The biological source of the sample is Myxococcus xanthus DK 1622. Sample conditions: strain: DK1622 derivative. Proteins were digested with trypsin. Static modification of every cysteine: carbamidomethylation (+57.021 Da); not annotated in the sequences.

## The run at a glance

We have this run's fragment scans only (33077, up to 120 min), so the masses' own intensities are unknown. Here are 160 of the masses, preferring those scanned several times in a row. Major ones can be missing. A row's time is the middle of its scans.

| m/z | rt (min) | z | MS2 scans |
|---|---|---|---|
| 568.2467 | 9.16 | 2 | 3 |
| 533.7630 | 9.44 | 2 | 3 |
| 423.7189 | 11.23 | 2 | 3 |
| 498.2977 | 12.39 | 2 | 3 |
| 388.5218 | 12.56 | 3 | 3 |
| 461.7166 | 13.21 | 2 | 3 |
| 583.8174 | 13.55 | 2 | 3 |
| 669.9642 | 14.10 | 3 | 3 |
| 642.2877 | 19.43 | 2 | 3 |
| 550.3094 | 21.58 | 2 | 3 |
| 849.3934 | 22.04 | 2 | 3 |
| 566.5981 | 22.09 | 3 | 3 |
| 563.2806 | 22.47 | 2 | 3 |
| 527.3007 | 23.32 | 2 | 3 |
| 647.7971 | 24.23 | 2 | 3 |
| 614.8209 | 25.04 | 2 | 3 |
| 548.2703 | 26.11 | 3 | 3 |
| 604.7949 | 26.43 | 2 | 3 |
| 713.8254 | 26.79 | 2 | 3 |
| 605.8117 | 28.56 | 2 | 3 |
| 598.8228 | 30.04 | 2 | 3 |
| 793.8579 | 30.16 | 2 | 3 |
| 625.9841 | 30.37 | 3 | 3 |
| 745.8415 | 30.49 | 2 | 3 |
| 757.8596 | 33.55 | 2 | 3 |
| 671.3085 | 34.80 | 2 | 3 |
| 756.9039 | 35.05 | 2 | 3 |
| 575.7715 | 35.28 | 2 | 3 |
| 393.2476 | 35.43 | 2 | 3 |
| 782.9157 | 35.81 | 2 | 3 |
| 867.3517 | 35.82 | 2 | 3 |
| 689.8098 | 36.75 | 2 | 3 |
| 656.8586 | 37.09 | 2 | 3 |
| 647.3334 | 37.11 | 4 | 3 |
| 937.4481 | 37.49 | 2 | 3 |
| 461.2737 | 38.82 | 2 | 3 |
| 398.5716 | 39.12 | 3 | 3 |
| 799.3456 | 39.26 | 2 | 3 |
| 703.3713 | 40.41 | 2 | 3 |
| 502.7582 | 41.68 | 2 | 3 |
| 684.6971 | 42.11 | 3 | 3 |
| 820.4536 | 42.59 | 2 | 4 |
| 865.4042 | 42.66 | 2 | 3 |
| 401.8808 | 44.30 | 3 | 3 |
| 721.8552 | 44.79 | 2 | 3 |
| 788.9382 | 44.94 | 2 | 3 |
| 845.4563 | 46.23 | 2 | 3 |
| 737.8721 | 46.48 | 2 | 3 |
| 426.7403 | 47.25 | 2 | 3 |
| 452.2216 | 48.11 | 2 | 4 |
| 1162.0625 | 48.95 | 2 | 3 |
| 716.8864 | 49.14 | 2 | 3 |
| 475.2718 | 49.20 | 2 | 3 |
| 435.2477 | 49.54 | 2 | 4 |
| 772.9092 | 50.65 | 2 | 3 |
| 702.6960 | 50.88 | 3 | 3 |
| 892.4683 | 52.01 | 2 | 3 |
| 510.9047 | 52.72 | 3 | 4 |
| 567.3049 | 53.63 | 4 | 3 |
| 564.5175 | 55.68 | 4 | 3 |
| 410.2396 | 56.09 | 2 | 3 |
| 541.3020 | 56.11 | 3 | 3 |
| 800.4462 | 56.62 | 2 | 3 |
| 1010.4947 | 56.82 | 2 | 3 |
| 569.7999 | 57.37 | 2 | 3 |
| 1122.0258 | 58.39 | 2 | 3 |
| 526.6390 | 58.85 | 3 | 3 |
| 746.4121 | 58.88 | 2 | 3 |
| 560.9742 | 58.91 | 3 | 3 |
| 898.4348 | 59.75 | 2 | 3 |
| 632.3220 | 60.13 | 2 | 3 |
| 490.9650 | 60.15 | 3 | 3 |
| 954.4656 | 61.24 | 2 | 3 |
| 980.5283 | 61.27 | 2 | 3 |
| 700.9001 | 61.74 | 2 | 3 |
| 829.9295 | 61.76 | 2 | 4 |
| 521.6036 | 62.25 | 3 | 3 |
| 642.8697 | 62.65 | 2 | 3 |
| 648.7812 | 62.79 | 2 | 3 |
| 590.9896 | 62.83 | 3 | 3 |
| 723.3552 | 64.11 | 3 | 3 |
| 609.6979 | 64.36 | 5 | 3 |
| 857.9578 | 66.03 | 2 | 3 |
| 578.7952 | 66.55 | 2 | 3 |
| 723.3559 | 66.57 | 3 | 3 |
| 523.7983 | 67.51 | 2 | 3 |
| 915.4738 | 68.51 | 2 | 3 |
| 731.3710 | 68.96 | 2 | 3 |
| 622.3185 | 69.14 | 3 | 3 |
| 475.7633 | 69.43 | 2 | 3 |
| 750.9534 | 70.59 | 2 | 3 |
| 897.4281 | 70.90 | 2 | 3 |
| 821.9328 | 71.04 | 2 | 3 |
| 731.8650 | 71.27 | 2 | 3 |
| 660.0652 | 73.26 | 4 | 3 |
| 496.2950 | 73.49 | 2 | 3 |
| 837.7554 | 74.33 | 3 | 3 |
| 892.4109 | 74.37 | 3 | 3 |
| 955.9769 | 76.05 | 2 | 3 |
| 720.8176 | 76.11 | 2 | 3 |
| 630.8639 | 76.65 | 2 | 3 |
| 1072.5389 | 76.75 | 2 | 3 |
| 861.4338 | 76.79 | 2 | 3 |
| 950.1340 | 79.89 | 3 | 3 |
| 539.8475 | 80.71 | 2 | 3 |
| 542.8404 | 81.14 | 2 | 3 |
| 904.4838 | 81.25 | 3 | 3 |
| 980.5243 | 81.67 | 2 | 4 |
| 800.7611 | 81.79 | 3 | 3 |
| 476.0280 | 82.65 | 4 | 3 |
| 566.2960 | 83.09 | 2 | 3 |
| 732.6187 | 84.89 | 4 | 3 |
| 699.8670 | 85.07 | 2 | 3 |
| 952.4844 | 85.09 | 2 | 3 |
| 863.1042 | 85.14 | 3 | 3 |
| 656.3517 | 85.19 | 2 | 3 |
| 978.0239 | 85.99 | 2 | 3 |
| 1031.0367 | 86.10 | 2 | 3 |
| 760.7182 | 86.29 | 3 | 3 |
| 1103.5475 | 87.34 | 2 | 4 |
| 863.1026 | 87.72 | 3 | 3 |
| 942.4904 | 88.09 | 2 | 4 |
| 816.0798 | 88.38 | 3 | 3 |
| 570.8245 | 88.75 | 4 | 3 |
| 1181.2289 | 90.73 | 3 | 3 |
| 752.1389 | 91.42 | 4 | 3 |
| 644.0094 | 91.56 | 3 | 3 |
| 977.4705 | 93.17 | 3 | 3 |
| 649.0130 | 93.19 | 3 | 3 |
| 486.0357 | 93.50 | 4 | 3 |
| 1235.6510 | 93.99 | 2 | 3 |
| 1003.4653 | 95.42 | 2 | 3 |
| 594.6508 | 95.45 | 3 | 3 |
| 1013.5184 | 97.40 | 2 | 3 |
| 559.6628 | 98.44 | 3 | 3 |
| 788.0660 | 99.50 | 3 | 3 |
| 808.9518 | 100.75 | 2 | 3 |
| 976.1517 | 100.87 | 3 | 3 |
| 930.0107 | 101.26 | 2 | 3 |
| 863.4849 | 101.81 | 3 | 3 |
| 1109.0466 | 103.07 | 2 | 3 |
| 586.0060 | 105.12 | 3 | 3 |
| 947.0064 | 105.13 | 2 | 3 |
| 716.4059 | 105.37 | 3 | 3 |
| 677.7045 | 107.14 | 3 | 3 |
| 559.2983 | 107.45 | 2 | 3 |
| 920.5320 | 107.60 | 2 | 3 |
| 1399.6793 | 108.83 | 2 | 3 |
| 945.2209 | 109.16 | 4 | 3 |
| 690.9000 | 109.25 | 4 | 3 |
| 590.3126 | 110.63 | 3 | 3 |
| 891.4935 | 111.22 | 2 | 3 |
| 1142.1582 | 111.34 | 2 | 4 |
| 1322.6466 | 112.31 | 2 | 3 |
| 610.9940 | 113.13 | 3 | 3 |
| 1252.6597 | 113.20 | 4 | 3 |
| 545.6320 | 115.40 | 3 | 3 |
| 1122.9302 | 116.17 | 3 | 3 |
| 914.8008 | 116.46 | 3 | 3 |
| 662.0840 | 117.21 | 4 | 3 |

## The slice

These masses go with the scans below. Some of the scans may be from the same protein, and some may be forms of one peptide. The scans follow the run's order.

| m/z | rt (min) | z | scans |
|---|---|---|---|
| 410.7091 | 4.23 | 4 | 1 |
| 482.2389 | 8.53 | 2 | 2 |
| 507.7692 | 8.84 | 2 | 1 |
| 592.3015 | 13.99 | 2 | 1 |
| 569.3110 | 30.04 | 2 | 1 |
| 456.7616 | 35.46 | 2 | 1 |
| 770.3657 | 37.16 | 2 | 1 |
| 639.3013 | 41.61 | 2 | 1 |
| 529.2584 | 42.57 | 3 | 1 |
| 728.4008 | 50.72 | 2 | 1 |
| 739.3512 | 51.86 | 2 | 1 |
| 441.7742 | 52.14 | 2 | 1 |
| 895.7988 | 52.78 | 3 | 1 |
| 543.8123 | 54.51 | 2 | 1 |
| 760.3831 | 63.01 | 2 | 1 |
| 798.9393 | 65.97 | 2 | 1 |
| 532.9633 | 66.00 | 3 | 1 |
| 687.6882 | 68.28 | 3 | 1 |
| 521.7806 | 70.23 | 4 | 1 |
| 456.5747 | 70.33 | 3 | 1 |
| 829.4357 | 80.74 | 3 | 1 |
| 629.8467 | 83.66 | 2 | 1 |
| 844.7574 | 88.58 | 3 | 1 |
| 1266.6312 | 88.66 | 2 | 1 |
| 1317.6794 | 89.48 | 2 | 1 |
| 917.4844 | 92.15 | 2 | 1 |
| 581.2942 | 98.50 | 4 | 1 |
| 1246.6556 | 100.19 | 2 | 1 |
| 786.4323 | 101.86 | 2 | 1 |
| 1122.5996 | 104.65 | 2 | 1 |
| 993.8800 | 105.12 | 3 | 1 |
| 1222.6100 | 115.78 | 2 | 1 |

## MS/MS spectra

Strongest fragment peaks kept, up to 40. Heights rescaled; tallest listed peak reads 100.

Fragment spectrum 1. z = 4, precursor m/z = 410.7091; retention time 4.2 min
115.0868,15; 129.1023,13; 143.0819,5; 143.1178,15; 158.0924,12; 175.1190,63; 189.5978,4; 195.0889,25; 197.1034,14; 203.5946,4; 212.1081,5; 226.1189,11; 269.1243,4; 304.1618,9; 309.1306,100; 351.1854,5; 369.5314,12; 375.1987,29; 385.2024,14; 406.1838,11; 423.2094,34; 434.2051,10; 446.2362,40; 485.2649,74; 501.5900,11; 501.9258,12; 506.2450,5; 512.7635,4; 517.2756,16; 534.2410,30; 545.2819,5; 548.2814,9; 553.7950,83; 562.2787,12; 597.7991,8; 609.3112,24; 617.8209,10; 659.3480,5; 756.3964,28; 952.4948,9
Proposed peptides:
* HGGGPQHGRPAAAAAER: secure
Peaks accounted for: int. AA-CO (115.09), int. AA (143.08), y_1-NH3 (158.09), y_1 (175.12), b_2 (195.09), b_5++ (203.59), int. PQ (226.12), int. GGGP (269.12), y_2 (304.16), b_4 (309.13), y_11+++ (369.53), y_3 (375.20), b_5 (406.18), b_9-NH3++ (434.21), y_4 (446.24), y_10++ (485.26), y_16+++ (501.59), y_16+++ M+1 (501.93), a_6 (506.25), y_5 (517.28), b_6 (534.24), y_11-NH3++ (545.28), y_11++ (553.80), b_12++ (562.28), b_13++ (597.80), y_12-NH3++ (609.31), y_12++ (617.82), y_7 (659.35), y_8 (756.40), y_10-NH3 (952.49)

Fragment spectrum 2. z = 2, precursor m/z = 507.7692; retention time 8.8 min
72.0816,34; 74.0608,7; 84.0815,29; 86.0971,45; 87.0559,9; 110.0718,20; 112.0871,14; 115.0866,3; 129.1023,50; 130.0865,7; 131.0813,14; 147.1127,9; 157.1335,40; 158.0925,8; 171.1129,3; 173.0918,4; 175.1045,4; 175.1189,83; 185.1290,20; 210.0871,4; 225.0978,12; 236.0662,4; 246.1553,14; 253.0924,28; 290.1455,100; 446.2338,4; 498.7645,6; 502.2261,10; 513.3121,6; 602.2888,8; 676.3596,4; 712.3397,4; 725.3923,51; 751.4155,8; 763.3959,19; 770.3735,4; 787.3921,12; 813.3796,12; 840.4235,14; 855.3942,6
Proposed peptides:
* ALTARPDDR: secure
Peaks accounted for: imm T (74.06), imm L/I (86.10), imm R-NH3 (112.09), a_2 (157.13), y_1-NH3 (158.09), int. TA (173.09), y_1 (175.12), b_2 (185.13), y_2 (290.15), precursor-H2O++ (498.76), y_4 (502.23), b_5 (513.31), y_6-NH3 (712.34), b_7 (725.39), y_7-NH3 (813.38), b_8 (840.42)

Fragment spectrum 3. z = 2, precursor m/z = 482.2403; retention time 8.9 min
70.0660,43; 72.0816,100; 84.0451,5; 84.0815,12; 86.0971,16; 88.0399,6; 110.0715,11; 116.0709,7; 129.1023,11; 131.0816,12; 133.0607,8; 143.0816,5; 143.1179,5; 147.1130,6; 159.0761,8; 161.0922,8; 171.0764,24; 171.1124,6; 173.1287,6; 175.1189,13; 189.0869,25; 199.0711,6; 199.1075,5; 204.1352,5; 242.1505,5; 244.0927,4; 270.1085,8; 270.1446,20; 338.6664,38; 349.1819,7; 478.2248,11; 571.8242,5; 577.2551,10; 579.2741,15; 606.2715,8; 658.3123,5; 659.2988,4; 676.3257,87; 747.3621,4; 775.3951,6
Proposed peptides:
* STVPTESSR: secure
Peaks accounted for: imm P (70.07), imm V (72.08), imm E-H2O (84.05), a_2 (161.09), b_2-H2O (171.08), int. PT-CO (171.11), y_1 (175.12), b_2 (189.09), int. PT (199.11), b_3-H2O (270.14), y_6++ (338.67), y_3 (349.18), y_4 (478.22), y_5 (579.27), y_6-H2O (658.31), y_6-NH3 (659.30), y_6 (676.33), y_7 (775.40)

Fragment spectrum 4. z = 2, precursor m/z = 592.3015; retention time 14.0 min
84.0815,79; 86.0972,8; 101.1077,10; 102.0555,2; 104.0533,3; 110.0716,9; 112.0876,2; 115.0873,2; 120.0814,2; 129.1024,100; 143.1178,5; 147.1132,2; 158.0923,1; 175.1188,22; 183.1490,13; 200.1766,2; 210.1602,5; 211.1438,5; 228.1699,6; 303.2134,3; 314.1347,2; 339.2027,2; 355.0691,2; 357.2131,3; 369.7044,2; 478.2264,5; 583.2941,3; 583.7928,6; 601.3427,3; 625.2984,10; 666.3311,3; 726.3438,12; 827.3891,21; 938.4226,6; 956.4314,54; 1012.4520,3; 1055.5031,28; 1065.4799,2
Proposed peptides:
* KVETTFSSER: secure
Peaks accounted for: imm K-NH3 (84.08), a_1 (101.11), imm E (102.06), imm R-NH3 (112.09), imm F (120.08), y_1-NH3 (158.09), y_1 (175.12), a_2 (200.18), b_2-H2O (210.16), b_2-NH3 (211.14), b_2 (228.17), b_3-H2O (339.20), b_3 (357.21), y_4 (478.23), precursor-H2O++ (583.29), precursor-NH3++ (583.79), y_5 (625.30), y_6 (726.34), y_7 (827.39), y_8-H2O (938.42), y_8 (956.43), y_9 (1055.50)

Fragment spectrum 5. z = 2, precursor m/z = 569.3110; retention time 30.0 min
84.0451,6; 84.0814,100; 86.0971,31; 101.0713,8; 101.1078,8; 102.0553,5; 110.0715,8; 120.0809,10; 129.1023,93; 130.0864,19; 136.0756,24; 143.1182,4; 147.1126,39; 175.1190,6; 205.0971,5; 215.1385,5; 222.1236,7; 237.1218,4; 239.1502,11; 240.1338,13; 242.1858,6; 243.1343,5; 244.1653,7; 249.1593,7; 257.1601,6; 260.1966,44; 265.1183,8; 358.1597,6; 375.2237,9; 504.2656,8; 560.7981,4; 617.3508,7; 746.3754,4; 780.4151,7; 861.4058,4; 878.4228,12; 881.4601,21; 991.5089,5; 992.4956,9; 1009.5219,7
Proposed peptides:
* KQTYLEDLK: secure
Peaks accounted for: imm E-H2O (84.05), imm K-NH3 (84.08), imm L/I (86.10), imm Q (101.07), a_1 (101.11), imm E (102.06), y_1-H2O (129.10), y_1-NH3 (130.09), imm Y (136.08), y_1 (147.11), int. LE-CO (215.14), int. TY-CO (237.12), b_2-H2O (239.15), b_2-NH3 (240.13), y_2-H2O (242.19), int. LE (243.13), b_2 (257.16), y_2 (260.20), int. TY (265.12), int. LED (358.16), y_3 (375.22), y_4 (504.27), precursor-NH3++ (560.80), y_5 (617.35), b_6-NH3 (746.38), y_6 (780.42), b_7-NH3 (861.41), b_7 (878.42), y_7 (881.46), b_8 (991.51), y_8-NH3 (992.50), y_8 (1009.52)

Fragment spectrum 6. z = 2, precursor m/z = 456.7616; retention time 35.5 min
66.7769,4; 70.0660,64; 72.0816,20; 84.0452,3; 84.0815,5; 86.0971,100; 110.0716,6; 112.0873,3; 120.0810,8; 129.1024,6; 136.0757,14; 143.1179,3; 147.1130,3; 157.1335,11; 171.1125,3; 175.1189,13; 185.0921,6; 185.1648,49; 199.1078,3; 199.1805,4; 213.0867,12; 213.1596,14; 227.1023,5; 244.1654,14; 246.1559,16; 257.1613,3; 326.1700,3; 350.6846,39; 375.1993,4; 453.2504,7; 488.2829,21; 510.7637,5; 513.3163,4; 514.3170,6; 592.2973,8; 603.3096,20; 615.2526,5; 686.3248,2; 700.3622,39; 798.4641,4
Proposed peptides:
* IVPDLEAR: secure
Peaks accounted for: imm P (70.07), imm V (72.08), imm E-H2O (84.05), imm L/I (86.10), imm R-NH3 (112.09), y_1 (175.12), int. PD-CO (185.09), a_2 (185.16), int. PD (213.09), b_2 (213.16), y_2 (246.16), int. PDL (326.17), y_6++ (350.68), y_3 (375.20), y_4 (488.28), y_5 (603.31), y_6 (700.36)

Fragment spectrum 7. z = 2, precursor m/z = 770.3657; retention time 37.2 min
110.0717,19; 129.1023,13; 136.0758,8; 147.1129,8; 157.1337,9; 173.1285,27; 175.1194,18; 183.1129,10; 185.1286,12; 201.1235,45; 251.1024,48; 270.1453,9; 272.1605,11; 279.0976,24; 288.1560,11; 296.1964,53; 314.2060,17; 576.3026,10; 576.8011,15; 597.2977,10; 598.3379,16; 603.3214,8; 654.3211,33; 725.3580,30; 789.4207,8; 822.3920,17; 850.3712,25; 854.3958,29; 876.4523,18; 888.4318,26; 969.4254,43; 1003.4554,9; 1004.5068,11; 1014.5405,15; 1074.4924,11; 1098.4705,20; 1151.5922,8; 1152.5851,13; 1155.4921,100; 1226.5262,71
Proposed peptides:
* LSIAGEDEAGGTTYR: secure
Peaks accounted for: imm Y (136.08), int. IA-CO (157.13), a_2 (173.13), y_1 (175.12), b_2-H2O (183.11), int. IA (185.13), b_2 (201.12), int. SIA (272.16), b_3-H2O (296.20), b_3 (314.21), y_5 (597.30), y_6 (654.32), y_7 (725.36), y_8 (854.40), y_9 (969.43), y_10 (1098.47), y_11 (1155.49), y_12 (1226.53)

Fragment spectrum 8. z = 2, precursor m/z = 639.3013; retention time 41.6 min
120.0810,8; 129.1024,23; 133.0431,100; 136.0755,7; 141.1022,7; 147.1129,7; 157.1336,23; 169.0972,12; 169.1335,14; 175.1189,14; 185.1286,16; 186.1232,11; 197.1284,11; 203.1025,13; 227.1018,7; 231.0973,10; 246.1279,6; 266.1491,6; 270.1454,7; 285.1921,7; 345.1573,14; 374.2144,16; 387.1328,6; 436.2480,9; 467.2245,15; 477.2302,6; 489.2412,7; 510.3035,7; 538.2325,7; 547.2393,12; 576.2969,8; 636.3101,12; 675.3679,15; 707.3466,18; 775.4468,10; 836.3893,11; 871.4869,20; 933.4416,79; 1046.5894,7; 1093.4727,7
Proposed peptides:
* ALCPEAFDAQR: secure
Peaks accounted for: imm F (120.08), imm C(cam) (133.04), a_2 (157.13), y_1 (175.12), b_2 (185.13), int. PE (227.10), b_3 (345.16), y_3 (374.21), int. CPE (387.13), y_8++ (467.22), y_4 (489.24), y_9-H2O++ (538.23), y_9++ (547.24), y_5 (636.31), y_6 (707.35), y_7 (836.39), y_8 (933.44), y_9 (1093.47)

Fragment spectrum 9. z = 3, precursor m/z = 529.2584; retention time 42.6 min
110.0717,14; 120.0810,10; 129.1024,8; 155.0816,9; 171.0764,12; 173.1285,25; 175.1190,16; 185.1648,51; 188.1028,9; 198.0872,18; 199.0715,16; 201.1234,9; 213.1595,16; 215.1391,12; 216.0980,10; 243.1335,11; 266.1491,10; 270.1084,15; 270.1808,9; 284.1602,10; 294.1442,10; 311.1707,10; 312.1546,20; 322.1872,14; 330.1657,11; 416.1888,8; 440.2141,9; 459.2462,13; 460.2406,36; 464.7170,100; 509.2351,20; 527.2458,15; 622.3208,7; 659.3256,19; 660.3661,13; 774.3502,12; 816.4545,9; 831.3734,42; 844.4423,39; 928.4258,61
Proposed peptides:
* QSIESLPGDEAHFR: secure
Peaks accounted for: imm H (110.07), imm F (120.08), int. PG (155.08), int. SI-CO (173.13), y_1 (175.12), a_2 (188.10), b_2-H2O (198.09), b_2-NH3 (199.07), int. SI (201.12), int. IE-CO (215.14), b_2 (216.10), int. IE (243.13), int. PGD (270.11), b_3-H2O (311.17), b_3-NH3 (312.15), y_2 (322.19), y_5++ (330.17), y_7++ (416.19), b_4-H2O (440.21), y_3 (459.25), y_8++ (464.72), b_5-H2O (527.25), y_5 (659.33), y_6 (774.35), y_7 (831.37), y_8 (928.43)

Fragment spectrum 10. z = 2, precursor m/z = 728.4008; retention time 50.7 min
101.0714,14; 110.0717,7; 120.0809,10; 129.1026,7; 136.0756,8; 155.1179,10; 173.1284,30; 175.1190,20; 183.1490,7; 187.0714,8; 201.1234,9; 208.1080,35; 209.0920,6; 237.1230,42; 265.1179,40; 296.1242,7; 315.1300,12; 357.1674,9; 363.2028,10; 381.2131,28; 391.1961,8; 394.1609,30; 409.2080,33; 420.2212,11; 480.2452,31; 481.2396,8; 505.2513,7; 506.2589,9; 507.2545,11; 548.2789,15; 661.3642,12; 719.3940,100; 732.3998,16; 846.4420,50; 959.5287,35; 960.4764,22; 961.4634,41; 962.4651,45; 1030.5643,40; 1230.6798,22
Proposed peptides:
* QPSIAINAIQASSR: secure
Peaks accounted for: a_1 (101.07), int. SI-CO (173.13), y_1 (175.12), int. SI (201.12), b_2-H2O (208.11), b_2-NH3 (209.09), b_3-NH3 (296.12), b_4-NH3 (409.21), y_4 (420.22), b_5-NH3 (480.25), y_5 (548.28), y_6 (661.36), precursor-H2O++ (719.39), y_7 (732.40), y_8 (846.44), y_9 (959.53), y_10 (1030.56), y_12 (1230.68)

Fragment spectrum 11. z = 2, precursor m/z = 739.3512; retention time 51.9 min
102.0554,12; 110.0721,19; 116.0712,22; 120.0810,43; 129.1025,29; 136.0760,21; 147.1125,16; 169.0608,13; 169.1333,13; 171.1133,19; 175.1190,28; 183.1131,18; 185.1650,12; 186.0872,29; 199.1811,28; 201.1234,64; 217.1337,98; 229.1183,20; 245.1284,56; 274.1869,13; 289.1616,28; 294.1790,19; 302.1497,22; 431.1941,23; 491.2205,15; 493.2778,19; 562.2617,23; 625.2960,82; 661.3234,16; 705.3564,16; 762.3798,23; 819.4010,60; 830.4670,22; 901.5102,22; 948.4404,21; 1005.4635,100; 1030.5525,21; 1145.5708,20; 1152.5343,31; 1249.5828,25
Proposed peptides:
* EVPFGEGGPDAQFK: secure
Peaks accounted for: a_1 (102.06), imm F (120.08), y_1-H2O (129.10), y_1 (147.11), a_2 (201.12), int. PF-CO (217.13), b_2 (229.12), int. PF (245.13), y_2 (294.18), int. PFG (302.15), int. PFGE (431.19), y_4 (493.28), y_12++ (625.30), y_6 (705.36), y_7 (762.38), y_8 (819.40), y_9 (948.44), y_10 (1005.46), y_11 (1152.53), y_12 (1249.58)

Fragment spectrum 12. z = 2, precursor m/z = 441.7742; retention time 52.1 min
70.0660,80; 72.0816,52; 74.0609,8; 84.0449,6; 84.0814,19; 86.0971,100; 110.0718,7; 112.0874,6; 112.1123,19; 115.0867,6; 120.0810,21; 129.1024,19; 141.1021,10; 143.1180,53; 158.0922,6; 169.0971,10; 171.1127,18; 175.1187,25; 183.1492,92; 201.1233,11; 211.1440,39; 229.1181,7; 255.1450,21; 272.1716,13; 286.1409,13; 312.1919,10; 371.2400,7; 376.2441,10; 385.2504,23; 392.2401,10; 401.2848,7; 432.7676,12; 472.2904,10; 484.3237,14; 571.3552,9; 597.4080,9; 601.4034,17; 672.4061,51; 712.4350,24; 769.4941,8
Proposed peptides:
* AVDLLVPR: secure
Peaks accounted for: imm P (70.07), imm V (72.08), imm L/I (86.10), imm R-NH3 (112.09), a_2 (143.12), y_1-NH3 (158.09), b_2 (171.11), y_1 (175.12), int. DL-CO (201.12), int. DL (229.12), y_2-NH3 (255.15), y_2 (272.17), b_3 (286.14), y_3 (371.24), precursor-H2O++ (432.77), y_4 (484.32), y_5 (597.41), y_6 (712.44)

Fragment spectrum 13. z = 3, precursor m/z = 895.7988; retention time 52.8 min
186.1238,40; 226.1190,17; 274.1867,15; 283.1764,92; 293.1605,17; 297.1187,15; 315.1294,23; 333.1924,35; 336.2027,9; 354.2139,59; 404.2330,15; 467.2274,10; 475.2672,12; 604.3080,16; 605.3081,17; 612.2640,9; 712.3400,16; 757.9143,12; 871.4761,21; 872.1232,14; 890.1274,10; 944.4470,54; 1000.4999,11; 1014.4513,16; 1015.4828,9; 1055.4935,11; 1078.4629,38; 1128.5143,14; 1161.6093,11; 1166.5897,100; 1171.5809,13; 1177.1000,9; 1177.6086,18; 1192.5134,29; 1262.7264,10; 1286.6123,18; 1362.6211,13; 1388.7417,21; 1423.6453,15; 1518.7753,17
Proposed peptides:
* APGKPTLLLYAHHDVQPAGDEAAWK: probable
Peaks accounted for: int. GK (186.12), b_3 (226.12), int. PGK (283.18), y_2 (333.19), b_4-H2O (336.20), b_4 (354.21), y_3 (404.23), y_4 (475.27), y_5 (604.31), y_13++ (712.34), b_14++ (757.91), b_16++ (871.48), y_24+++ (872.12), precursor-NH3+++ (890.13), y_9 (944.45), y_10-NH3 (1055.49), y_21++ (1166.59), y_11 (1171.58), b_23++ (1177.10), b_23++ M+1 (1177.61), b_12 (1262.73), y_12 (1286.61), y_13 (1423.65)

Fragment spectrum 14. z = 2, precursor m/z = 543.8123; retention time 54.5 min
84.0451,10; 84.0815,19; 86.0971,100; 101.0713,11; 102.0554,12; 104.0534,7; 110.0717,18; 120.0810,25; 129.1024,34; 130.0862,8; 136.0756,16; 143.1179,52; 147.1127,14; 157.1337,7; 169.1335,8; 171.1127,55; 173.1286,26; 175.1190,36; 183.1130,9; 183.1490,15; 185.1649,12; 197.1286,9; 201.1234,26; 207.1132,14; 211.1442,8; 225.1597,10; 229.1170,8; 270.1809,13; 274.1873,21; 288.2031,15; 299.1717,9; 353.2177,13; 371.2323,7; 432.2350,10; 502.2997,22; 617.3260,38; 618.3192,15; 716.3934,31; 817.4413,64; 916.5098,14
Proposed peptides:
* GLVTVDVEVR: secure
Peaks accounted for: imm E-H2O (84.05), imm L/I (86.10), imm E (102.06), a_2 (143.12), b_2 (171.11), int. VT-CO (173.13), y_1 (175.12), int. VT-H2O (183.11), int. VT (201.12), int. VE (229.12), b_3 (270.18), y_2 (274.19), b_4-H2O (353.22), b_4 (371.23), y_4 (502.30), y_5 (617.33), y_6 (716.39), y_7 (817.44), y_8 (916.51)

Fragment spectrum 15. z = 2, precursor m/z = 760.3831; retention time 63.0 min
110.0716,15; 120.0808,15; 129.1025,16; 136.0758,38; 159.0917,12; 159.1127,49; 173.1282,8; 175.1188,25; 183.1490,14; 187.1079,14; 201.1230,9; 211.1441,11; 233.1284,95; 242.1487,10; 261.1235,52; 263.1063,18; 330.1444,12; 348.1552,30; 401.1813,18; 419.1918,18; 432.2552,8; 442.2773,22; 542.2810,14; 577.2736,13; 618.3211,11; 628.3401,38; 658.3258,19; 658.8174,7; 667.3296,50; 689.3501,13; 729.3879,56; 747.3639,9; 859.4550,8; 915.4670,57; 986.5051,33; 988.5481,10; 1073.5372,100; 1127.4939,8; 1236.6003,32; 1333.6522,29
Proposed peptides:
* SVPYSAWTGEGPLR: secure
Peaks accounted for: imm Y (136.08), imm W (159.09), a_2 (159.11), y_1 (175.12), int. PL-CO (183.15), b_2 (187.11), int. PL (211.14), int. PY-CO (233.13), int. PY (261.12), int. PYS-H2O (330.14), int. PYS (348.16), int. PYSA (419.19), y_4 (442.28), y_6 (628.34), y_12-H2O++ (658.33), y_12-NH3++ (658.82), y_12++ (667.33), y_7 (729.39), y_8 (915.47), y_9 (986.51), y_10 (1073.54), y_11 (1236.60), y_12 (1333.65)

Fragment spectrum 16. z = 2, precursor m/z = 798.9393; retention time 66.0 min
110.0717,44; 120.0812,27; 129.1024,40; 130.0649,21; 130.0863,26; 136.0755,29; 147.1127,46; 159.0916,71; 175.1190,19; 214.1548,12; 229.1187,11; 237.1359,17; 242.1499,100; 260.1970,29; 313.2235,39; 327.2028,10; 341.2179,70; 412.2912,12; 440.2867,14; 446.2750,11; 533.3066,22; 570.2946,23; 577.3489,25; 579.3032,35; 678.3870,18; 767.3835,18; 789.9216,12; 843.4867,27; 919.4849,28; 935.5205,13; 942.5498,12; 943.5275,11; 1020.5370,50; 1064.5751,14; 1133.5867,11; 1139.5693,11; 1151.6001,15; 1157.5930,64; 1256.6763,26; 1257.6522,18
Proposed peptides:
* AGIVVHTSAVESWLK: secure
Peaks accounted for: imm H (110.07), y_1-H2O (129.10), y_1-NH3 (130.09), y_1 (147.11), imm W (159.09), a_3 (214.15), int. VE (229.12), int. VH (237.14), b_3 (242.15), y_2 (260.20), a_4 (313.22), b_4 (341.22), a_5 (412.29), b_5 (440.29), y_3 (446.28), y_4 (533.31), y_10-H2O++ (570.29), b_6 (577.35), y_10++ (579.30), b_7 (678.39), y_8 (919.48), b_10 (935.52), y_9 (1020.54), b_11 (1064.58), b_12-H2O (1133.59), y_10-H2O (1139.57), b_12 (1151.60), y_10 (1157.59), y_11 (1256.68)

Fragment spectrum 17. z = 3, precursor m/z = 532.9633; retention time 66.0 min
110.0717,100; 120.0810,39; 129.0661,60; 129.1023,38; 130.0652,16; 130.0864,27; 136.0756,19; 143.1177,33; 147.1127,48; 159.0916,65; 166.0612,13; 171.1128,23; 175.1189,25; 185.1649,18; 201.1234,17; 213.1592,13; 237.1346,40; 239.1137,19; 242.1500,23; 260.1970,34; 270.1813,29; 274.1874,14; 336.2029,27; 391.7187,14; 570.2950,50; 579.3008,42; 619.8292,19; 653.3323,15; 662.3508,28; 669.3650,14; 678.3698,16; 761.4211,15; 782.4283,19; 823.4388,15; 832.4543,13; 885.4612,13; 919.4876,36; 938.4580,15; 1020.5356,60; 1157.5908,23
The same neutral mass as scan 16, at another charge and at about the same time. Shared peaks include scan 16's b_3, y_1, y_2, y_8, y_9, y_10 and y_10++.
Proposed peptides:
* AGIVVHTSAVESWLK: secure
Peaks accounted for: imm H (110.07), b_2 (129.07), y_1-H2O (129.10), y_1-NH3 (130.09), int. GI-CO (143.12), y_1 (147.11), imm W (159.09), int. GI (171.11), int. IV-CO (185.16), int. IV (213.16), int. VH (237.13), int. HT (239.11), b_3 (242.15), y_2 (260.20), int. GIV (270.18), int. VVH (336.20), y_10-H2O++ (570.30), y_10++ (579.30), y_11-H2O++ (619.83), y_5 (662.35), y_12-H2O++ (669.37), y_12++ (678.37), y_6 (761.42), y_7 (832.45), y_8 (919.49), y_9 (1020.54), y_10 (1157.59)

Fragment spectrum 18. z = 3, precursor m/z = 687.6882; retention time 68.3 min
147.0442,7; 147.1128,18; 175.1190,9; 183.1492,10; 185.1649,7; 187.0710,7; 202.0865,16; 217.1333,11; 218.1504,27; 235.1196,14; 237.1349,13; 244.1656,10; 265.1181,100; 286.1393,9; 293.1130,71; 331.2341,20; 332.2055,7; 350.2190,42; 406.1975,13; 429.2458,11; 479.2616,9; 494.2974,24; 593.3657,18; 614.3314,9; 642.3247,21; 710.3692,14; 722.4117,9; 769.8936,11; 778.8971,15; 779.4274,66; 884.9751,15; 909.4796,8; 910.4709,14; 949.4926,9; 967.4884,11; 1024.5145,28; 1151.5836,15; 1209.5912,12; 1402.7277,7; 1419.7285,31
Proposed peptides:
* YELVHPLGQGGMGEVYLAK: secure
Peaks accounted for: y_1 (147.11), int. GE (187.07), y_2 (218.15), int. HP (235.12), int. VH (237.13), a_2 (265.12), int. GEV (286.14), b_2 (293.11), y_3 (331.23), int. LVH (350.22), b_3 (406.20), int. ELVH (479.26), y_4 (494.30), y_5 (593.37), a_5 (614.33), b_5 (642.32), y_14++ (710.37), y_6 (722.41), y_15-H2O++ (769.89), y_15++ (778.90), y_7 (779.43), y_17++ (884.98), b_8 (909.48), y_8 (910.47), y_18++ (949.49), y_9 (967.49), y_10 (1024.51), b_11 (1151.58), y_12 (1209.59), y_14 (1419.73)

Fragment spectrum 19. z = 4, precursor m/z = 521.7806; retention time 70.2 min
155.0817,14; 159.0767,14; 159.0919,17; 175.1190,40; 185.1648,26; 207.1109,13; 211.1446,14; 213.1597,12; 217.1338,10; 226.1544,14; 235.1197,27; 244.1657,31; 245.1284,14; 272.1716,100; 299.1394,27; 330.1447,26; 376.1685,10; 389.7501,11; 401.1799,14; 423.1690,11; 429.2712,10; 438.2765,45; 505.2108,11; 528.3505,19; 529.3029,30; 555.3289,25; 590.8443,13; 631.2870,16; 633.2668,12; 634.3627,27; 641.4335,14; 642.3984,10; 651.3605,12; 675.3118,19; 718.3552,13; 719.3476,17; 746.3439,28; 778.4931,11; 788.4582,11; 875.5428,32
Proposed peptides:
* LPFMEGAASASFPHIGVKPK: secure
Peaks accounted for: b_2 (211.14), y_2-H2O (226.15), y_2 (244.17), int. PFM (376.17), y_7++ (389.75), y_8++ (438.28), int. PFME (505.21), y_5 (528.35), y_10++ (555.33), y_11++ (590.84), int. PFMEGA (633.27), y_12++ (634.36), y_6 (641.43), b_6 (675.31), y_7 (778.49), y_8 (875.54)

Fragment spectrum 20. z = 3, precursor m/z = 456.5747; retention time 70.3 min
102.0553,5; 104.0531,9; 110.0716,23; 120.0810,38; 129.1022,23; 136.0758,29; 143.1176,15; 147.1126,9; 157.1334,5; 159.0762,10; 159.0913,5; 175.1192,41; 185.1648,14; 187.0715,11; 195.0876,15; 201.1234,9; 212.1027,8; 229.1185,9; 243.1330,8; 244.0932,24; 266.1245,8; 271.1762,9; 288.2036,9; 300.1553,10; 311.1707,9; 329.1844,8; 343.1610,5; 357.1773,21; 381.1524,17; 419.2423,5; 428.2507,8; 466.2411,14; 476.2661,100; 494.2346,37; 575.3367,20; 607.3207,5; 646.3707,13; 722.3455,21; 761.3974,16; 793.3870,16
Proposed peptides:
* GHADLIDAVGMLR: secure
Peaks accounted for: imm M (104.05), imm H (110.07), int. AD-CO (159.08), y_1 (175.12), int. AD (187.07), b_2 (195.09), int. DL-CO (201.12), int. DL (229.12), b_3 (266.12), y_2-NH3 (271.18), y_2 (288.20), int. ADL (300.16), int. DAVG (343.16), b_4 (381.15), y_3 (419.24), b_10-H2O++ (466.24), y_4 (476.27), b_5 (494.23), y_5 (575.34), b_6 (607.32), y_6 (646.37), b_7 (722.35), y_7 (761.40), b_8 (793.39)

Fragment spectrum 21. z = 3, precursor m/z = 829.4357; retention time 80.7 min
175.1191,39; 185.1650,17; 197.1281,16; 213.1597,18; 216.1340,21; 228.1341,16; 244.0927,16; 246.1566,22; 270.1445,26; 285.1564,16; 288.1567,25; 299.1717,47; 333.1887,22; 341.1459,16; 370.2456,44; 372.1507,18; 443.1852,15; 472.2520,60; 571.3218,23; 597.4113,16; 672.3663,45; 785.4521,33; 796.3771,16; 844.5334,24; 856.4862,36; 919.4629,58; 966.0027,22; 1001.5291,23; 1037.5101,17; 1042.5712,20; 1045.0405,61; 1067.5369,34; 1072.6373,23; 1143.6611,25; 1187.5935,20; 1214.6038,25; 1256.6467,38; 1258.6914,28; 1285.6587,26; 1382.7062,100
Proposed peptides:
* AGLGVSAGYLSKPNEWALTVPEAR: secure
Peaks accounted for: y_1 (175.12), int. VP (197.13), int. SK (216.13), int. GLG (228.13), int. NE (244.09), y_2 (246.16), b_4 (299.17), int. PNE (341.15), y_4 (472.25), y_5 (571.32), y_6 (672.37), y_7 (785.45), y_8 (856.49), y_17++ (966.00), y_18++ (1001.53), y_9 (1042.57), y_19++ (1045.04), y_11 (1285.66), y_12 (1382.71)

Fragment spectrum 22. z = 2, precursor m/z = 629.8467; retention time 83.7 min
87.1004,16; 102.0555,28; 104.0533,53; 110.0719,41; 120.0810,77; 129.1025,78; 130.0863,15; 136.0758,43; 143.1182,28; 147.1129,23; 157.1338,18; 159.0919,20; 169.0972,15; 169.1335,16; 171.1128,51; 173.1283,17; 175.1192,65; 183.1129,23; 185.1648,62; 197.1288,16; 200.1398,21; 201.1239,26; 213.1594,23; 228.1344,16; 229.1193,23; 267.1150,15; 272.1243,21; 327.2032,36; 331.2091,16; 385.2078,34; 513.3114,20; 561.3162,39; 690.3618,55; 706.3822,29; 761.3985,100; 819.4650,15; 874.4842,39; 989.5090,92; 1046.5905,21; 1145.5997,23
Proposed peptides:
* LGVDLAEMVGVR: secure
Peaks accounted for: imm E (102.06), imm M (104.05), a_2 (143.12), b_2 (171.11), y_1 (175.12), int. DL-CO (201.12), int. DL (229.12), int. GVD (272.12), y_3 (331.21), b_4 (385.21), y_5 (561.32), y_6 (690.36), y_7 (761.40), y_8 (874.48), y_9 (989.51), y_11 (1145.60)
Likely co-fragmented peptide: LVNLILM(+15.99)DAIK/2 at m/z 629.88, with y_1 (147.11), b_2 (213.16), b_3 (327.20), y_6 (706.38), y_7 (819.47), y_9 (1046.59)

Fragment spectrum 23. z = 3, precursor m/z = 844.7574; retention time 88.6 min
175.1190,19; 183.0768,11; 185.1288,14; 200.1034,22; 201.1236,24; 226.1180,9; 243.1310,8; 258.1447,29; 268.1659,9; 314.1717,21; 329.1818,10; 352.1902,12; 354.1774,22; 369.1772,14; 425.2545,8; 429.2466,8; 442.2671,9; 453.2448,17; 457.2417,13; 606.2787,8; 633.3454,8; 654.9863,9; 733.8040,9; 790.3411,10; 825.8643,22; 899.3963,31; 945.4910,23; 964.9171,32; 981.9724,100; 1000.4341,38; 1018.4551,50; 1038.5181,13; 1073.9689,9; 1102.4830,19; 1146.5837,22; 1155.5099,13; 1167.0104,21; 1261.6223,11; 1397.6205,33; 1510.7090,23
Proposed peptides:
* AQSGLLPGAQVLGGGAHPWEMNWR: probable
Peaks accounted for: y_1 (175.12), b_2-NH3 (183.08), b_2 (200.10), int. PGA (226.12), int. SGL (258.14), int. LPG (268.17), int. PGAQ (354.18), a_5 (429.25), int. PGAQV (453.24), b_5 (457.24), y_4 (606.28), y_18++ (981.97), y_7 (1018.46), y_19++ (1038.52), y_8 (1155.51), y_12 (1397.62), y_13 (1510.71)

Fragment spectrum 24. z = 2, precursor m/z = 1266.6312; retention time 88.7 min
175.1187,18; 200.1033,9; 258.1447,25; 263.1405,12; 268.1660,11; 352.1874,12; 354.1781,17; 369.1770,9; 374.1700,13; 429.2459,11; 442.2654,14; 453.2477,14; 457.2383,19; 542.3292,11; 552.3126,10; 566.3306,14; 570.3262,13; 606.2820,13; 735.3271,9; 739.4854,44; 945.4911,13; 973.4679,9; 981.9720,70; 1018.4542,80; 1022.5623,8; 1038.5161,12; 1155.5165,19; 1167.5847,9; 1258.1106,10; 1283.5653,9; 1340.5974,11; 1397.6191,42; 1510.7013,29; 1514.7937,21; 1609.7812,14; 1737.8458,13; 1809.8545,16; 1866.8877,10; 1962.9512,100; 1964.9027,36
The same neutral mass as scan 23, at another charge and at about the same time. Recurring here: scan 23's y_1, y_4, y_7, y_8, y_12, y_13, y_18++ and y_19++.
Proposed peptides:
* AQSGLLPGAQVLGGGAHPWEMNWR: secure
Peaks accounted for: y_1 (175.12), b_2 (200.10), int. SGL (258.14), int. LPG (268.17), int. PGAQ (354.18), a_5 (429.25), int. PGAQV (453.25), b_5 (457.24), a_6 (542.33), b_6-H2O (552.31), int. PGAQVL (566.33), b_6 (570.33), y_4 (606.28), y_5 (735.33), y_18-NH3++ (973.47), y_18++ (981.97), y_7 (1018.45), b_11 (1022.56), y_19++ (1038.52), y_8 (1155.52), precursor-NH3++ (1258.11), y_10 (1283.57), y_11 (1340.60), y_12 (1397.62), y_13 (1510.70), b_17 (1514.79), y_14 (1609.78), y_15 (1737.85), y_18 (1962.95)

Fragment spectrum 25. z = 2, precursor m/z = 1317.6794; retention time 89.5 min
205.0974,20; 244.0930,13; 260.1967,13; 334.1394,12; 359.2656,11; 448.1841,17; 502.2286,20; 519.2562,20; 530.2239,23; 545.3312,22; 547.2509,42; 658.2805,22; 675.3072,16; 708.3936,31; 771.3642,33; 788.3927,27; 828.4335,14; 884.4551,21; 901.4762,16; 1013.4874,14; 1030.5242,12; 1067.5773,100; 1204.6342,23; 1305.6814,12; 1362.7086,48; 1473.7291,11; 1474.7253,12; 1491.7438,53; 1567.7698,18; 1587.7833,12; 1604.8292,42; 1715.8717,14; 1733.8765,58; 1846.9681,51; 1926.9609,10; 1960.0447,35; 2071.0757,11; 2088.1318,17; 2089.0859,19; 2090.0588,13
Proposed peptides:
* GFENVQLLEIEGTHPYVYGEVLK: secure
Peaks accounted for: b_2 (205.10), int. EN (244.09), y_2 (260.20), b_3 (334.14), y_3 (359.27), b_4 (448.18), a_5 (519.26), b_5-NH3 (530.22), y_5 (545.33), b_5 (547.25), b_6-NH3 (658.28), b_6 (675.31), y_6 (708.39), b_7-NH3 (771.36), b_7 (788.39), b_8-NH3 (884.46), b_8 (901.48), b_9-NH3 (1013.49), b_9 (1030.52), y_9 (1067.58), y_10 (1204.63), y_11 (1305.68), y_12 (1362.71), y_13-H2O (1473.73), y_13-NH3 (1474.73), y_13 (1491.74), b_14 (1567.77), y_14-NH3 (1587.78), y_14 (1604.83), y_15-H2O (1715.87), y_15 (1733.88), y_16 (1846.97), b_17 (1926.96), y_17 (1960.04), y_18-NH3 (2071.08), y_18 (2088.13)

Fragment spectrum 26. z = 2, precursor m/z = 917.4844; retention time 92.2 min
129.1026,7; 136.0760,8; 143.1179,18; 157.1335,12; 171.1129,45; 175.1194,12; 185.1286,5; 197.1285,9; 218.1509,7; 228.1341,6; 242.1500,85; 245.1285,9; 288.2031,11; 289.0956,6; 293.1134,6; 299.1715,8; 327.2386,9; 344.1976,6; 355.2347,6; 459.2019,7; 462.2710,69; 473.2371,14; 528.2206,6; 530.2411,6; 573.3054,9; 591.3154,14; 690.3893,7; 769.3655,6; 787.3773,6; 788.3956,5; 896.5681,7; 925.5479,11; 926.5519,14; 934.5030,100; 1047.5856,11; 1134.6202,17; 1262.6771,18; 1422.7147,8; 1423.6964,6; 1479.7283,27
Proposed peptides:
* AVAIGCGASIPFVEPFAK: secure
Peaks accounted for: y_1-H2O (129.10), a_2 (143.12), int. AI-CO (157.13), b_2 (171.11), int. AI (185.13), y_2 (218.15), b_3 (242.15), int. PF (245.13), int. CGA (289.10), a_4 (327.24), int. PFV (344.20), b_4 (355.23), y_4 (462.27), int. PFVE (473.24), y_5-H2O (573.31), y_5 (591.32), y_6 (690.39), b_9-H2O (769.37), b_9 (787.38), y_15-NH3++ (788.40), y_8 (934.50), y_9 (1047.59), y_10 (1134.62), y_12 (1262.68), y_13 (1422.71), y_14 (1479.73)

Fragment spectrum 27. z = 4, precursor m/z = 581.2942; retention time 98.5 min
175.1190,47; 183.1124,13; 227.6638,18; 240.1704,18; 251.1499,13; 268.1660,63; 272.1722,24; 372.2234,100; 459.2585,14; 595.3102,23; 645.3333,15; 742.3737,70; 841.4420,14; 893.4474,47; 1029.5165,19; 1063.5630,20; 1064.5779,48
Proposed peptides:
* LDLFHLQEEAPGMVFWHPR: probable
Peaks accounted for: y_1 (175.12), y_2 (272.17), y_4 (595.31), y_5 (742.37), y_6 (841.44), y_8 (1029.52)

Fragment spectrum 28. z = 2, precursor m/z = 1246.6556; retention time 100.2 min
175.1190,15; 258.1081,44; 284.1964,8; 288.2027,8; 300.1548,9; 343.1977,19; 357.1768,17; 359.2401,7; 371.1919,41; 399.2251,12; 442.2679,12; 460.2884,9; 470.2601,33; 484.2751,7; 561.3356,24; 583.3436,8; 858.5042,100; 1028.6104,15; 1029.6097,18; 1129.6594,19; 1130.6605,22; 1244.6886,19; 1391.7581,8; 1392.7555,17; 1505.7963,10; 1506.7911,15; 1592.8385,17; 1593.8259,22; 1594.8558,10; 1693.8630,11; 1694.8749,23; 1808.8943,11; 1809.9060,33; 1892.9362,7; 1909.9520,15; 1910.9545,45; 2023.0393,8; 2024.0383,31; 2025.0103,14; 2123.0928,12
Proposed peptides:
* ADAIVLTDTSNFDTGLPSITTALR: probable
Peaks accounted for: y_1 (175.12), b_3 (258.11), int. AIV (284.20), y_2 (288.20), int. DAI (300.15), a_4 (343.20), y_3 (359.24), b_4 (371.19), int. DAIV (399.23), a_5 (442.27), y_4 (460.29), b_5 (470.26), y_5 (561.34), b_6 (583.34), y_8 (858.50), y_10 (1028.61), y_10 M+1 (1029.61), y_11 (1129.66), y_11 M+1 (1130.66), y_12 (1244.69), y_13 (1391.76), y_14 (1505.80), y_14 M+1 (1506.79), y_15 (1592.84), y_16 (1693.86), y_17 (1808.89), y_18-NH3 (1892.94), y_18 (1909.95), y_19 (2023.04)

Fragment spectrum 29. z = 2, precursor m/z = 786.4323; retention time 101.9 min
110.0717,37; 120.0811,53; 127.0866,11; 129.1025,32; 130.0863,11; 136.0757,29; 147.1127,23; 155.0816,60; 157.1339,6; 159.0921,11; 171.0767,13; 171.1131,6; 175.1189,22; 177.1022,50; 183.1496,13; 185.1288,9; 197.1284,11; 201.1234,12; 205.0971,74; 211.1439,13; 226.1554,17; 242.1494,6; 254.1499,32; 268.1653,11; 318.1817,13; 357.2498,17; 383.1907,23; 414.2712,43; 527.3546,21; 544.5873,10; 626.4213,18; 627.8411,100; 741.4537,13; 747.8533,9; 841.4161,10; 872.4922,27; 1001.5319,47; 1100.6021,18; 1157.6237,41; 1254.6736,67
Proposed peptides:
* GFLPGVEMDVLGPLK: secure
Peaks accounted for: imm F (120.08), int. PG-CO (127.09), y_1-H2O (129.10), y_1-NH3 (130.09), y_1 (147.11), int. PG (155.08), int. LG (171.11), a_2 (177.10), int. LP-CO (183.15), b_2 (205.10), int. LP (211.14), int. PGV (254.15), int. LPG (268.17), b_3 (318.18), y_3 (357.25), int. PGVE (383.19), y_4 (414.27), y_5 (527.35), y_6 (626.42), y_12++ (627.84), y_7 (741.45), y_8 (872.49), y_9 (1001.53), y_10 (1100.60), y_11 (1157.62), y_12 (1254.67)

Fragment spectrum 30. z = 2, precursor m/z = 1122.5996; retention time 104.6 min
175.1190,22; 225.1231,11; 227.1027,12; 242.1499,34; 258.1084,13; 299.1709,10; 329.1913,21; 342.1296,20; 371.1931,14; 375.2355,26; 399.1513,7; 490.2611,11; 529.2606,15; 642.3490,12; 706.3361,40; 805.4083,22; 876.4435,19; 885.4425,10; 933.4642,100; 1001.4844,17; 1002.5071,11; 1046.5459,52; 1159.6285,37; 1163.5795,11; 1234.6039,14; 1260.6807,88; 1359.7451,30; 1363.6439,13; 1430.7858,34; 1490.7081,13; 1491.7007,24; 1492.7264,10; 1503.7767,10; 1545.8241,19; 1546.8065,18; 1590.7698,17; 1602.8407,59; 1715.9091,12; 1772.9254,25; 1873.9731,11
Proposed peptides:
* IQETGLGDAVTLLGAVSEDTVR: probable
Peaks accounted for: y_1 (175.12), b_2-NH3 (225.12), b_2 (242.15), int. QE (258.11), b_3 (371.19), y_3 (375.24), y_4 (490.26), b_5 (529.26), b_6 (642.35), y_6 (706.34), y_7 (805.41), y_8 (876.44), b_9 (885.44), y_9 (933.46), y_10 (1046.55), y_11 (1159.63), y_12 (1260.68), y_13 (1359.75), y_14 (1430.79), y_15 (1545.82), y_16 (1602.84), y_17 (1715.91), y_18 (1772.93), y_19 (1873.97)

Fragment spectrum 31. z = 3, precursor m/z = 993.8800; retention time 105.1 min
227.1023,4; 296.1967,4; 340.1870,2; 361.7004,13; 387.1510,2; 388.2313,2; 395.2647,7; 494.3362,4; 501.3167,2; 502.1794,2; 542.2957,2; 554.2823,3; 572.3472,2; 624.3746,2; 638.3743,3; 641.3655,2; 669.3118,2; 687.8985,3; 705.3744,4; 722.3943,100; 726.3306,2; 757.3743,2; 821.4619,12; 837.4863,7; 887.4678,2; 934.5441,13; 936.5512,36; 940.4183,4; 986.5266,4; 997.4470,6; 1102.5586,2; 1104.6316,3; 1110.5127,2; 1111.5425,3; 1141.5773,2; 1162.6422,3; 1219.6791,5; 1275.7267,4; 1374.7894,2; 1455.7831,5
Proposed peptides:
* VPVVVTGAGGVPELVDDGVDGILVPPQQPR: probable
Peaks accounted for: int. PE (227.10), b_3 (296.20), int. PEL (340.19), y_6++ (361.70), int. VDDG (387.15), b_4 (395.26), b_5 (494.34), int. PELVD (554.28), int. PELVDD (669.31), y_6-NH3 (705.37), y_6 (722.39), y_7 (821.46), b_10 (837.49), y_8 (934.54), b_11 (936.55), b_13 (1162.64), y_11 (1219.68), b_14 (1275.73), b_15 (1374.79)

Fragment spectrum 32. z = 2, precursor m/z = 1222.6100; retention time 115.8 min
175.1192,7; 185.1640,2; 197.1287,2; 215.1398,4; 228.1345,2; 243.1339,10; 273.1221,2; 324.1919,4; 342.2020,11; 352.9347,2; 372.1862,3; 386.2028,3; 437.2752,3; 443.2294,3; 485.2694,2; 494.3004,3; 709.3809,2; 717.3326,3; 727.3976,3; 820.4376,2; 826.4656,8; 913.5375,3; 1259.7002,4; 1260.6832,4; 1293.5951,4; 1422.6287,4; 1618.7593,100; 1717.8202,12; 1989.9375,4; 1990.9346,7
Proposed peptides:
* ELVLGSQVPVEAGETAFYFMTR: probable
Peaks accounted for: y_1 (175.12), int. VP (197.13), a_2 (215.14), int. QV (228.13), b_2 (243.13), b_3-H2O (324.19), b_3 (342.20), int. GSQV (372.19), int. LGSQ (386.20), b_4-H2O (437.28), b_5-H2O (494.30), b_7-H2O (709.38), y_5 (717.33), b_7 (727.40), b_8 (826.47), y_11 (1293.60), y_12 (1422.63), y_14 (1618.76), y_15 (1717.82), y_18 (1989.94), y_18 M+1 (1990.93)

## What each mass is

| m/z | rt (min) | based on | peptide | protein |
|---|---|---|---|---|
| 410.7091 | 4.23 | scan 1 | HGGGPQHGRPAAAAAER | DUF2058 family protein (Q1DCE9) |
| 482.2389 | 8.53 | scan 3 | STVPTESSR | Serine/threonine protein kinase (Q1CWA2) |
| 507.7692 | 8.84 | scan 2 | ALTARPDDR | Serine/threonine protein kinase (Q1CWA2) |
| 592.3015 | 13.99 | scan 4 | KVETTFSSER | Glycosyl transferase, group 1 family protein (Q1CVM3) |
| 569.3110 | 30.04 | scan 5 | KQTYLEDLK | Peptidase, M20 (Glutamate carboxypeptidase) family (Q1CZM7) |
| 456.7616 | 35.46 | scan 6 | IVPDLEAR | Peptidase, M20 (Glutamate carboxypeptidase) family (Q1CZM7) |
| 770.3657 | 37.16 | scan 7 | LSIAGEDEAGGTTYR | Glycosyl transferase, group 1 family protein (Q1CVM3) |
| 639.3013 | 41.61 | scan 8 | ALCPEAFDAQR | Serine/threonine protein kinase (Q1CWA2) |
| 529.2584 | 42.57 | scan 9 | QSIESLPGDEAHFR | Peptidase, M20 (Glutamate carboxypeptidase) family (Q1CZM7) |
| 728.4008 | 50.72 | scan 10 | QPSIAINAIQASSR | Peptidase, M20 (Glutamate carboxypeptidase) family (Q1CZM7) |
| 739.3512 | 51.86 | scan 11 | EVPFGEGGPDAQFK | Patatin-like phospholipase family protein (Q1D5W1) |
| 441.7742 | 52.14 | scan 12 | AVDLLVPR | Patatin-like phospholipase family protein (Q1D5W1) |
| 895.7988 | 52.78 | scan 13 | APGKPTLLLYAHHDVQPAGDEAAWK | Peptidase, M20 (Glutamate carboxypeptidase) family (Q1CZM7) |
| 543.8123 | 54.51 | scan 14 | GLVTVDVEVR | Peptidase, M20 (Glutamate carboxypeptidase) family (Q1CZM7) |
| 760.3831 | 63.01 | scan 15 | SVPYSAWTGEGPLR | Glycosyl transferase, group 1 family protein (Q1CVM3) |
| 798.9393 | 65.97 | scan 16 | AGIVVHTSAVESWLK | Peptidase, M20 (Glutamate carboxypeptidase) family (Q1CZM7) |
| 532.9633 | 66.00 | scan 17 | AGIVVHTSAVESWLK | Peptidase, M20 (Glutamate carboxypeptidase) family (Q1CZM7) |
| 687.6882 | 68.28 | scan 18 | YELVHPLGQGGMGEVYLAK | Serine/threonine protein kinase (Q1CWA2) |
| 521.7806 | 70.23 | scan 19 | LPFMEGAASASFPHIGVKPK | Patatin-like phospholipase family protein (Q1D5W1) |
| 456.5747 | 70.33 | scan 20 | GHADLIDAVGMLR | Glycosyl transferase, group 1 family protein (Q1CVM3) |
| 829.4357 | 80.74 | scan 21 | AGLGVSAGYLSKPNEWALTVPEAR | Patatin-like phospholipase family protein (Q1D5W1) |
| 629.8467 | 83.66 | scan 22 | LGVDLAEMVGVR | Patatin-like phospholipase family protein (Q1D5W1) |
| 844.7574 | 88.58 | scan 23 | AQSGLLPGAQVLGGGAHPWEMNWR | Peptidase, M20 (Glutamate carboxypeptidase) family (Q1CZM7) |
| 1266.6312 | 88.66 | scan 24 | AQSGLLPGAQVLGGGAHPWEMNWR | Peptidase, M20 (Glutamate carboxypeptidase) family (Q1CZM7) |
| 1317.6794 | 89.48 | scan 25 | GFENVQLLEIEGTHPYVYGEVLK | Peptidase, M20 (Glutamate carboxypeptidase) family (Q1CZM7) |
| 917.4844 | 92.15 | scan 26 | AVAIGCGASIPFVEPFAK | Peptidase, M20 (Glutamate carboxypeptidase) family (Q1CZM7) |
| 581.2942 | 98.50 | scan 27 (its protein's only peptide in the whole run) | LDLFHLQEEAPGMVFWHPR | Threonine--tRNA ligase (A0AAE6FYV9) (rests on one peptide) |
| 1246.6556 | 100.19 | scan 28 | ADAIVLTDTSNFDTGLPSITTALR | Peptidase, M20 (Glutamate carboxypeptidase) family (Q1CZM7) |
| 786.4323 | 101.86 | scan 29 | GFLPGVEMDVLGPLK | Serine/threonine protein kinase (Q1CWA2) |
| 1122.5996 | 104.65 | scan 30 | IQETGLGDAVTLLGAVSEDTVR | Glycosyl transferase, group 1 family protein (Q1CVM3) |
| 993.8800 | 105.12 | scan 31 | VPVVVTGAGGVPELVDDGVDGILVPPQQPR | Glycosyl transferase, group 1 family protein (Q1CVM3) |
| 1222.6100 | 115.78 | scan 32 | ELVLGSQVPVEAGETAFYFMTR | DUF2058 family protein (Q1DCE9) |

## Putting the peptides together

- Scans 1 and 32: 2 peptides of DUF2058 family protein (MXAN_1417, Q1DCE9). These scans cover residues 94-110 and 141-162 of its 292 residues.
- Scans 2, 3, 8, 18 and 29: 5 peptides of Serine/threonine protein kinase (MXAN_7208, Q1CWA2). These scans cover residues 2-10, 15-33, 267-275, 308-318 and 596-610 of its 781 residues.
- Scans 4, 7, 15, 20, 30 and 31: 6 peptides of Glycosyl transferase, group 1 family protein (MXAN_7445, Q1CVM3). These scans cover residues 217-230, 242-254, 262-276, 283-304, 334-363 and 389-398 of its 412 residues.
- Scans 5, 6, 9, 10, 13, 14, 16, 17, 23, 24, 25, 26 and 28: 11 peptides of Peptidase, M20 (Glutamate carboxypeptidase) family (MXAN_6011, Q1CZM7). These scans cover residues 16-24, 57-104, 127-141, 178-211, 265-316, 335-342 and 397-414 of its 468 residues.
- Scans 11, 12, 19, 21 and 22: 5 peptides of Patatin-like phospholipase family protein (MXAN_3780, Q1D5W1). These scans cover residues 299-312, 336-355, 566-573 and 807-842 of its 881 residues.